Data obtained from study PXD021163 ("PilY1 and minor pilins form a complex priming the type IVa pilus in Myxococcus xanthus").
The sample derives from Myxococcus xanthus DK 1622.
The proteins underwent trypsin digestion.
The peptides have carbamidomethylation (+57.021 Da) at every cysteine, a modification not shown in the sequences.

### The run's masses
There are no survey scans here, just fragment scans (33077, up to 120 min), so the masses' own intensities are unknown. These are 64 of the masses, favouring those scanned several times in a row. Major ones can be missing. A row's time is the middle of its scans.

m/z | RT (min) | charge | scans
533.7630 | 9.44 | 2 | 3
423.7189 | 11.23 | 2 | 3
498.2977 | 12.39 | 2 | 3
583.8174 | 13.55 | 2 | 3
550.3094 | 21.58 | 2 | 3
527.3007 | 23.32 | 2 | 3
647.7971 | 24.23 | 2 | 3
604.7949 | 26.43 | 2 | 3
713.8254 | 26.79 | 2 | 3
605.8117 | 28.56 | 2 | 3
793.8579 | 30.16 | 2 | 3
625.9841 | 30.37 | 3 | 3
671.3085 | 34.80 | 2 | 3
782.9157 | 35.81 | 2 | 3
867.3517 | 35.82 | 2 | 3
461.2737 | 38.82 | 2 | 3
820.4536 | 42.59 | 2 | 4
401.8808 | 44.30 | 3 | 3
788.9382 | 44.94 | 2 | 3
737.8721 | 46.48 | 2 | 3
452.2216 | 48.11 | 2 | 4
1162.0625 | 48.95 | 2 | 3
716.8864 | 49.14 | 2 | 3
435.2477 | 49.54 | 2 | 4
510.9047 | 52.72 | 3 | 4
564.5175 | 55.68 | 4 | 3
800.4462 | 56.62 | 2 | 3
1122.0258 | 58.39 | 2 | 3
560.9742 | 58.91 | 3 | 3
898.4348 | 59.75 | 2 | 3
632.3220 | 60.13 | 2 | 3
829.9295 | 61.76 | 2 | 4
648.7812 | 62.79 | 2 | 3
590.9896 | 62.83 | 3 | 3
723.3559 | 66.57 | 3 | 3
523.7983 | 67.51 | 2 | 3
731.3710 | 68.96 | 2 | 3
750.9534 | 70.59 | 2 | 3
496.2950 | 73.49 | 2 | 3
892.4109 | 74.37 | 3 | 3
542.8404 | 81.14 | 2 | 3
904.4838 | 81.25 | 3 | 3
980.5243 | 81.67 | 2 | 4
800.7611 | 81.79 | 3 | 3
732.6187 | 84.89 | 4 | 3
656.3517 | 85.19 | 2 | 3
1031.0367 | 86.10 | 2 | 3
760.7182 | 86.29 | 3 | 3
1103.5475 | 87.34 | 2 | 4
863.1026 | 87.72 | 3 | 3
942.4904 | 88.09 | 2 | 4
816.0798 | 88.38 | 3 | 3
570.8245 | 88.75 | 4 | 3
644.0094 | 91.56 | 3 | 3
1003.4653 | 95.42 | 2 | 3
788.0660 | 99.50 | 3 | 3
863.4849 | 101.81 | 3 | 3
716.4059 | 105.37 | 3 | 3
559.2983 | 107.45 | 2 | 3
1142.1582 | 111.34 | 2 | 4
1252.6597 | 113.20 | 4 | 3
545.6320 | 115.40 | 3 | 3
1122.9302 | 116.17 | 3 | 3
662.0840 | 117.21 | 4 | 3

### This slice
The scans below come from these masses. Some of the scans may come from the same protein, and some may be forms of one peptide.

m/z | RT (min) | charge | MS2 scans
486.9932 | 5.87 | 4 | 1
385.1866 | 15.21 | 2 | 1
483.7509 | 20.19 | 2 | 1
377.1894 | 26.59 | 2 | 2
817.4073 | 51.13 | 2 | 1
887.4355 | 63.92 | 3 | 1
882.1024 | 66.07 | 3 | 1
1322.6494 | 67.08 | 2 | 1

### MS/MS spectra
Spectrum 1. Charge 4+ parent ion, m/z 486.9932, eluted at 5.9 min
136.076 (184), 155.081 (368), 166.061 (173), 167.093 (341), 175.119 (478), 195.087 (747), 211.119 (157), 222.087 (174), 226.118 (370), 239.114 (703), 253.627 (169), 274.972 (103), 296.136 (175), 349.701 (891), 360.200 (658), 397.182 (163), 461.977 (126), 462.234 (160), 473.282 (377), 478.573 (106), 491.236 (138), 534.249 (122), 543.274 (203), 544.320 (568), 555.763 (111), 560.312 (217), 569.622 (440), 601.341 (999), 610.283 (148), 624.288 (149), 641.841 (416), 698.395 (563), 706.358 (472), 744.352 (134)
Sequences that fit:
- THGTHEYQRHPGAIGQR, very high, 99%
From: Large ribosomal subunit protein uL3 (rplC, Q1D706)
Fragment annotation:
y1 175.119
y3 360.200
y4 473.282
y5 544.320
y6 601.341
y7 698.395
y7(2+) 349.701
y10(2+) 560.312
y11(2+) 641.841
y12(2+) 706.358
y15(3+) 569.622
b2 239.114
b3 296.136
b4 397.182
b5 534.249
b9(2+) 555.763
b10(2+) 624.288
a2 211.119
internal PG 155.081
internal HG-CO 167.093
internal HG 195.087
internal PGA 226.118
immonium Y 136.076

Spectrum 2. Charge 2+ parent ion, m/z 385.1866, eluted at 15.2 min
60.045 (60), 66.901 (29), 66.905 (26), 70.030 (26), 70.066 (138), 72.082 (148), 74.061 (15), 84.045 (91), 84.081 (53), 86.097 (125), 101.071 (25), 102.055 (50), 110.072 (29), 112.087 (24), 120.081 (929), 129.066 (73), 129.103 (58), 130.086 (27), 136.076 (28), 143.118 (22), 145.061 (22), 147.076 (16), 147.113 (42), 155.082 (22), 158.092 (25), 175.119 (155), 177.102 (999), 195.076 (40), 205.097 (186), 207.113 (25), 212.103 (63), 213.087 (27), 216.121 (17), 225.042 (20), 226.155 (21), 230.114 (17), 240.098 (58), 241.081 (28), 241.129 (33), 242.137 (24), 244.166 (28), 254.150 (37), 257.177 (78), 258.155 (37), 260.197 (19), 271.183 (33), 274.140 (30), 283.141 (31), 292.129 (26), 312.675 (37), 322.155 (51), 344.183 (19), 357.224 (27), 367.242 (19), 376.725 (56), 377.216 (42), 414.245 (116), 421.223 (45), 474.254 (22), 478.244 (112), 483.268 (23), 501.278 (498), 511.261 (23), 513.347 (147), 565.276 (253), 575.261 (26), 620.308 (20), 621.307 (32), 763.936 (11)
Sequences that fit:
- GFSGVM[Oxidation]R, very high, 99%
From: Large ribosomal subunit protein uL3 (rplC, Q1D706)
Fragment annotation:
y1 175.119
y2 322.155
y3 421.223
y4 478.244
y5 565.276
y5(2+) 283.141
b2 205.097
b3 292.129
y1-NH3 158.092
y2-CH4SO 258.155
y3-CH4SO 357.224
y4-CH4SO 414.245
y5-CH4SO 501.278
y5-H2O(2+) 274.140
a2 177.102
internal SG 145.061
immonium S 60.045
immonium V 72.082
immonium R-NH3 112.087
immonium F 120.081

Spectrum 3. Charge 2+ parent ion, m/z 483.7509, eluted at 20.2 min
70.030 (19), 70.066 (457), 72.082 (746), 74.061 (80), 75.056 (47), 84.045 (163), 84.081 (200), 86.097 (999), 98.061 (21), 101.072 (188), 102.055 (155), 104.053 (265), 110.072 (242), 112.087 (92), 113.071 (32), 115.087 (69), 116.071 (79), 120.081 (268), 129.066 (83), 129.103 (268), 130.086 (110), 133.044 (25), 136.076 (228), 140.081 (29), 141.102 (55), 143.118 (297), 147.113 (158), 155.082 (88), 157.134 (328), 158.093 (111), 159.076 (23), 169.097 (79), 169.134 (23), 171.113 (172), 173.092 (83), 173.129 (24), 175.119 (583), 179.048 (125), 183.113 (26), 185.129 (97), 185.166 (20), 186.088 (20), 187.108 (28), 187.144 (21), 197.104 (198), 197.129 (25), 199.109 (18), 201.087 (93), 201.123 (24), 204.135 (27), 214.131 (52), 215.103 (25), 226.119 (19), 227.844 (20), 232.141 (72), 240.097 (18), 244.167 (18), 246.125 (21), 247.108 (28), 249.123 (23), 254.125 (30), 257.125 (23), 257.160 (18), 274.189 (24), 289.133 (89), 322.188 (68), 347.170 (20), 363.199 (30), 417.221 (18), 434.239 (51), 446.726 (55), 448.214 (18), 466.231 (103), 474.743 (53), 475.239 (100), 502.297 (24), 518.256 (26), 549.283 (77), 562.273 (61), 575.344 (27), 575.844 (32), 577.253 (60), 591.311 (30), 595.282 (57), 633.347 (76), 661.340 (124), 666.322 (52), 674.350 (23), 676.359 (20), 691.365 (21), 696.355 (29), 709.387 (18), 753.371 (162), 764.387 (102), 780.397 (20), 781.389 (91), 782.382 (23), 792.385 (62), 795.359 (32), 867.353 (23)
Sequences that fit:
- GRGFSGVMR, very high, 99%
From: Large ribosomal subunit protein uL3 (rplC, Q1D706)
Fragment annotation:
y1 175.119
y5 549.283
y6 696.355
y7 753.371
b2 214.131
b6 562.273
b7 661.340
b8 792.385
y1-NH3 158.093
y2-NH3 289.133
y8-NH3(2+) 446.726
b2-NH3 197.104
b3-NH3 254.125
a7 633.347
a8 764.387
parent-H2O(2+) 474.743
parent-NH3(2+) 475.239
immonium V 72.082
immonium M 104.053
immonium R-NH3 112.087
immonium F 120.081

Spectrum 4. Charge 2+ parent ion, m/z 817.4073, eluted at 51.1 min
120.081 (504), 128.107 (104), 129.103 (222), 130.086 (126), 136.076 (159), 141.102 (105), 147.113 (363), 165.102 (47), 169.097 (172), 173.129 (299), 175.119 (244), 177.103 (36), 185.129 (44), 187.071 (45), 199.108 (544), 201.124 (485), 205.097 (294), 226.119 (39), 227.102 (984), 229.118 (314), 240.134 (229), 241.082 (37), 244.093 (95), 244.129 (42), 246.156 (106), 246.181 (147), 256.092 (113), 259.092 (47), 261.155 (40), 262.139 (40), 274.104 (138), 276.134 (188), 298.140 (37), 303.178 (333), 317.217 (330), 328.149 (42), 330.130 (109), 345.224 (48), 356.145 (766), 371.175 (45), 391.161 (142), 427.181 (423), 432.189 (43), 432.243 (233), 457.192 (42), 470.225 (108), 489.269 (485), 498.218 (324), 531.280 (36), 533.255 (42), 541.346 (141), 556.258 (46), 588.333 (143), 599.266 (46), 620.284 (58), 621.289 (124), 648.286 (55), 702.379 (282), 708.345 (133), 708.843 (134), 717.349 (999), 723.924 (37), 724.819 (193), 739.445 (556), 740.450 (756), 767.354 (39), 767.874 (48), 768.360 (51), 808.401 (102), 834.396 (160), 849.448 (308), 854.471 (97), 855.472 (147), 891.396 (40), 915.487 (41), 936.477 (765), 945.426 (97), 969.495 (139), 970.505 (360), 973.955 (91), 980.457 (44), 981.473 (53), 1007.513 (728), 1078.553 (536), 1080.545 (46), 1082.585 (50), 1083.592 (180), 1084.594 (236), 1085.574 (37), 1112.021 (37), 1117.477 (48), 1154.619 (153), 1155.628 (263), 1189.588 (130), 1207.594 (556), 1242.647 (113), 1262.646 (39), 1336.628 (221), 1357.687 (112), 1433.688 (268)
Sequences that fit:
- VTPEEAASFNVGDAVK, very high, 99%
From: Large ribosomal subunit protein uL3 (rplC, Q1D706)
Fragment annotation:
y1 147.113
y2 246.181
y3 317.217
y4 432.243
y5 489.269
y6 588.333
y7 702.379
y8 849.448
y9 936.477
y10 1007.513
y11 1078.553
y12 1207.594
y13 1336.628
y14 1433.688
y14(2+) 717.349
y15(2+) 767.874
b2 201.124
b5 556.258
y1-H2O 129.103
y1-NH3 130.086
y12-H2O 1189.588
y14-H2O(2+) 708.345
y14-NH3(2+) 708.843
b8-H2O 767.354
a2 173.129
parent-H2O(2+) 808.401
internal DA 187.071
internal TP 199.108
internal PE 227.102
internal EE-H2O 241.082
internal GDA 244.093
internal EE 259.092
internal TPE 328.149
internal EEA 330.130
internal PEE 356.145
internal PEEA 427.181
internal TPEE 457.192
internal PEEAA 498.218
immonium F 120.081

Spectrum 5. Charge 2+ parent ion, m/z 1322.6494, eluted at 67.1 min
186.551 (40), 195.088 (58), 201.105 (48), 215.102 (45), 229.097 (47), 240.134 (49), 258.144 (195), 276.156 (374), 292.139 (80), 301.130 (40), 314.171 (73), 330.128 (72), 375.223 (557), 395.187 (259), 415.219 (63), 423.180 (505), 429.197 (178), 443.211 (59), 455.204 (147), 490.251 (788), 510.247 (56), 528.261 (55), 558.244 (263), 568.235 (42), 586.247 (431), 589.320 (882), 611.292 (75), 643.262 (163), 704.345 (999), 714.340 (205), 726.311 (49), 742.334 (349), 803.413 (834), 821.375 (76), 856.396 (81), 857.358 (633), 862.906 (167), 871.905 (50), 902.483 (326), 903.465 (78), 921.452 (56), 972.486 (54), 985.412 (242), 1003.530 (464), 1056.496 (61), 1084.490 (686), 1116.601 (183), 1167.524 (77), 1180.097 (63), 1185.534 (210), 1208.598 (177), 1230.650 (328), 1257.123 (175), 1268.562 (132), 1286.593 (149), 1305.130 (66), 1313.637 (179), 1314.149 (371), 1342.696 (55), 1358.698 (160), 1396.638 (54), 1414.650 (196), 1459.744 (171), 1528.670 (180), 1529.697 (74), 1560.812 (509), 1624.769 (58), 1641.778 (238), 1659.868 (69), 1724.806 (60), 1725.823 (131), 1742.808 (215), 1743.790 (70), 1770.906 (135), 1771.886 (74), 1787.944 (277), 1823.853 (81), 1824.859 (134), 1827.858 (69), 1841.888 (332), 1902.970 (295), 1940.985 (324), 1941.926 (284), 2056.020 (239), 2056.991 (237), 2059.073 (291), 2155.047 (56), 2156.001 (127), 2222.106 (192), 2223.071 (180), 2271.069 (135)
Sequences that fit:
- MPGHYGVDQVTTQNLTVVDVDVEK, very high, 99%
From: Large ribosomal subunit protein uL3 (rplC, Q1D706)
Fragment annotation:
y2 276.156
y3 375.223
y4 490.251
y5 589.320
y6 704.345
y7 803.413
y8 902.483
y9 1003.530
y10 1116.601
y11 1230.650
y12 1358.698
y13 1459.744
y14 1560.812
y15 1659.868
y16 1787.944
y17 1902.970
y19 2059.073
y20 2222.106
y21(2+) 1180.097
y22(2+) 1208.598
y23(2+) 1257.123
b2 229.097
b4 423.180
b5 586.247
b6 643.262
b7 742.334
b8 857.358
b9 985.412
b10 1084.490
b11 1185.534
b12 1286.593
b13 1414.650
b14 1528.670
b15 1641.778
b15(2+) 821.375
b16 1742.808
b16(2+) 871.905
b17 1841.888
b17(2+) 921.452
b18 1940.985
b19 2056.020
b20 2155.047
y2-H2O 258.144
y16-NH3 1770.906
b5-H2O 568.235
b11-H2O 1167.524
b12-H2O 1268.562
b13-H2O 1396.638
b15-NH3 1624.769
b16-H2O 1724.806
b16-NH3 1725.823
b16-H2O(2+) 862.906
b17-H2O 1823.853
b17-NH3 1824.859
a2 201.105
a4 395.187
a7 714.340
a10 1056.496
parent-H2O(2+) 1313.637
parent-NH3(2+) 1314.149
internal GH 195.088
internal VD 215.102
internal PGH 292.139
internal HY 301.130
internal VVD 314.171
internal DVD 330.128
internal TVVD 415.219
internal VDVD 429.197
internal VDVE 443.211
internal PGHY 455.204
internal PGHYGV 611.292

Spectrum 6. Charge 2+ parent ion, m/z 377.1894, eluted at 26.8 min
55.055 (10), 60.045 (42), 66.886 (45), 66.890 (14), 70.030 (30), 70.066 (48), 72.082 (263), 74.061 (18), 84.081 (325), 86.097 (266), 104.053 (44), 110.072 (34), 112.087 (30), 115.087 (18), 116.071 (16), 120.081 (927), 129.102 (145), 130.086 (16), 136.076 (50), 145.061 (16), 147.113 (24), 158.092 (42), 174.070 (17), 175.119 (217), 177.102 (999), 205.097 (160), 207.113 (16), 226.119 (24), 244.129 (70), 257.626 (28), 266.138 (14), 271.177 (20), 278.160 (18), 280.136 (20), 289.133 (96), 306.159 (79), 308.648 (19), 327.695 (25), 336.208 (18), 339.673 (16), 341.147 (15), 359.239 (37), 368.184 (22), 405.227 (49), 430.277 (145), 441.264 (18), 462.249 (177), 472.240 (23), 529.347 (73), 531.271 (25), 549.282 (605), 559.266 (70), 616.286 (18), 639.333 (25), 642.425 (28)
Against scan 2, this peptide measures about 15.99 Da lighter. The peaks in common include scan 2's b2 and y1. Shifted by that mass: that scan's y2 to 306.159, y3 to 405.227, y4 to 462.249, y5 to 549.282.
Sequences that fit:
- GFSGVMR, very high, 99%
From: Large ribosomal subunit protein uL3 (rplC, Q1D706)
Fragment annotation:
y1 175.119
y2 306.159
y3 405.227
y4 462.249
y5 549.282
b2 205.097
y1-NH3 158.092
y2-NH3 289.133
y5-H2O 531.271
y5-H2O(2+) 266.138
y6-H2O(2+) 339.673
a2 177.102
parent-H2O(2+) 368.184
internal SG 145.061
internal SGV-H2O 226.119
internal SGV 244.129
immonium S 60.045
immonium V 72.082
immonium M 104.053
immonium R-NH3 112.087
immonium F 120.081

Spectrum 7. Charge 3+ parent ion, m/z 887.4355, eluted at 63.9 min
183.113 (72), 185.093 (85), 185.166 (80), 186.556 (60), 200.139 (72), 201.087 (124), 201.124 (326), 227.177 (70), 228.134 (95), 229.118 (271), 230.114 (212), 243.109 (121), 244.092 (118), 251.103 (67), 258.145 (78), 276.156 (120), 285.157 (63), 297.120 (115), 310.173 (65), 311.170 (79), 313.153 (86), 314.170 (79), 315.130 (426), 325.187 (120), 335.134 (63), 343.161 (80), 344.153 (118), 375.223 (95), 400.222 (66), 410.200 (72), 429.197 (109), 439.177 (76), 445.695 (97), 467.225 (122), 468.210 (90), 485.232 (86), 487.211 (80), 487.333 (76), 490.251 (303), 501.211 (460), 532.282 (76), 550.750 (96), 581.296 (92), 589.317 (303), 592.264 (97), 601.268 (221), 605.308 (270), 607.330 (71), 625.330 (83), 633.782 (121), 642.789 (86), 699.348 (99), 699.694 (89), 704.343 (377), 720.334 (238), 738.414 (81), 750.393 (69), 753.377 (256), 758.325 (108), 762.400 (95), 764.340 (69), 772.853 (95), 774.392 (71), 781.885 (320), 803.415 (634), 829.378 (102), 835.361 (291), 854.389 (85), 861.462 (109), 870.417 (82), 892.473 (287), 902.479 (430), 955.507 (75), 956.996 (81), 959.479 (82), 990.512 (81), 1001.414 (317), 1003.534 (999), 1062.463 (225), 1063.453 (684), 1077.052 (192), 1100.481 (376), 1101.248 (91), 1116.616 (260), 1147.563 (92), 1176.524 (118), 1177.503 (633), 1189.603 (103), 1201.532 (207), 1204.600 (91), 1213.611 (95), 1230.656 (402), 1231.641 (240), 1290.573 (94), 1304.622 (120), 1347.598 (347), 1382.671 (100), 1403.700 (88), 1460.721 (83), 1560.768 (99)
Relative to scan 5, this peptide measures about 16.00 Da heavier. Shared peaks include scan 5's y4, y5, y6, y7, y8, y9, y10 and y11. Moved by the same mass: scan 5's b4 to 439.177, b7 to 758.325, b9 to 1001.414, b10 to 1100.481, b11 to 1201.532.
Sequences that fit:
- M[Oxidation]PGHYGVDQVTTQNLTVVDVDVEK, very high, 98%
From: Large ribosomal subunit protein uL3 (rplC, Q1D706)
Fragment annotation:
y2 276.156
y3 375.223
y4 490.251
y5 589.317
y6 704.343
y7 803.415
y8 902.479
y9 1003.534
y10 1116.616
y11 1230.656
b4 439.177
b7 758.325
b9 1001.414
b9(2+) 501.211
b10 1100.481
b10(2+) 550.750
b11 1201.532
b11(2+) 601.268
b14(2+) 772.853
b15(2+) 829.378
y2-H2O 258.145
y11-NH3 1213.611
b11-H2O(2+) 592.264
b12-H2O(2+) 642.789
b14-NH3(2+) 764.340
internal VVD 314.170
internal VDQ 343.161
internal VDVD 429.197
Another precursor seems to contribute: EANLGINPMNDGEMIR (2+), giving b2 201.087, b3 315.130, b5 485.232, y5 605.308, y6 720.334, y9 1062.463

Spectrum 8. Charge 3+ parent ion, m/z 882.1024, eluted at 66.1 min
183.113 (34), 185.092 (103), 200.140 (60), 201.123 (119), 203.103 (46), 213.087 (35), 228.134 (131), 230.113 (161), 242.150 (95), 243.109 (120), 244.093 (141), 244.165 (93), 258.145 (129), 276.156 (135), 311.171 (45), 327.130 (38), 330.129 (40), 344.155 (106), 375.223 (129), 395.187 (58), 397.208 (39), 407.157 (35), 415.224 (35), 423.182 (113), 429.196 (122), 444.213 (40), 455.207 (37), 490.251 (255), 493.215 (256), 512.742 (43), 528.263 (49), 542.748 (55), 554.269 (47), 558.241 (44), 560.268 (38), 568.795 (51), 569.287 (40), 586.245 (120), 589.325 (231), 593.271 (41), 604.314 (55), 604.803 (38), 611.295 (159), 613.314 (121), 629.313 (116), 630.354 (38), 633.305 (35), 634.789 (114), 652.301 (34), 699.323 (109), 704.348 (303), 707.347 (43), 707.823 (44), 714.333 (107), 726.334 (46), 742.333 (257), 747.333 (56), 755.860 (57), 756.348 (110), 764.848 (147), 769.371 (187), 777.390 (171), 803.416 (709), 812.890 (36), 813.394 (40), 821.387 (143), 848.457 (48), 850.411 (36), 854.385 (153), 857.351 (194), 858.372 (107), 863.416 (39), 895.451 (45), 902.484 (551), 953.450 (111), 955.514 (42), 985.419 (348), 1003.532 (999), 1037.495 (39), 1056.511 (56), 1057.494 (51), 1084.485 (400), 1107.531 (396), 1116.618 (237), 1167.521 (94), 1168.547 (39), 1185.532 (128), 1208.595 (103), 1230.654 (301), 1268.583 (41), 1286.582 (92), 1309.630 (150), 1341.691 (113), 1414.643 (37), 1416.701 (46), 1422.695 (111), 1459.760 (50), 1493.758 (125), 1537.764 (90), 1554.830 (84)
The same neutral mass as scan 5, at another charge. The peaks in common include that scan's y6, y7, y8, y9, y10, y11, y13 and y22(2+).
Sequences that fit:
- MPGHYGVDQVTTQNLTVVDVDVEK, very high, 99%
From: Large ribosomal subunit protein uL3 (rplC, Q1D706)
Fragment annotation:
y2 276.156
y3 375.223
y4 490.251
y5 589.325
y6 704.348
y7 803.416
y8 902.484
y9 1003.532
y10 1116.618
y11 1230.654
y13 1459.760
y22(2+) 1208.595
b4 423.182
b5 586.245
b7 742.333
b8 857.351
b9 985.419
b9(2+) 493.215
b10 1084.485
b10(2+) 542.748
b11 1185.532
b11(2+) 593.271
b12 1286.582
b13 1414.643
b13(2+) 707.823
b14(2+) 764.848
b15(2+) 821.387
y2-H2O 258.145
y12-NH3 1341.691
b11-H2O 1167.521
b12-H2O 1268.583
b12-H2O(2+) 634.789
a4 395.187
internal VT-H2O 183.113
internal TT-H2O 185.092
internal QV-CO 200.140
internal VT 201.123
internal TT 203.103
internal QV 228.134
internal TQ 230.113
internal QN 243.109
internal DQ 244.093
internal DVD 330.129
internal TQN 344.155
internal VDVD 429.196
internal PGHY 455.207
internal PGHYGV 611.295

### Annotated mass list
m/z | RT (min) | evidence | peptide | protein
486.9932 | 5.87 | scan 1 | THGTHEYQRHPGAIGQR | rplC
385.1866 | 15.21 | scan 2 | GFSGVM[Oxidation]R | rplC
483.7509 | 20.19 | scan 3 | GRGFSGVMR | rplC
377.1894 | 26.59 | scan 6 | GFSGVMR | rplC
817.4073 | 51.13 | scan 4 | VTPEEAASFNVGDAVK | rplC
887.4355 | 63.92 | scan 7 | M[Oxidation]PGHYGVDQVTTQNLTVVDVDVEK | rplC
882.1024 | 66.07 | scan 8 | MPGHYGVDQVTTQNLTVVDVDVEK | rplC
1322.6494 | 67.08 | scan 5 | MPGHYGVDQVTTQNLTVVDVDVEK | rplC

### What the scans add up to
- Scans 1, 2, 3, 4, 5, 6, 7 and 8: 5 peptides of Large ribosomal subunit protein uL3 (rplC, Q1D706). These scans cover residues 84-99, 117-125, 136-152 and 164-187 of its 224 residues.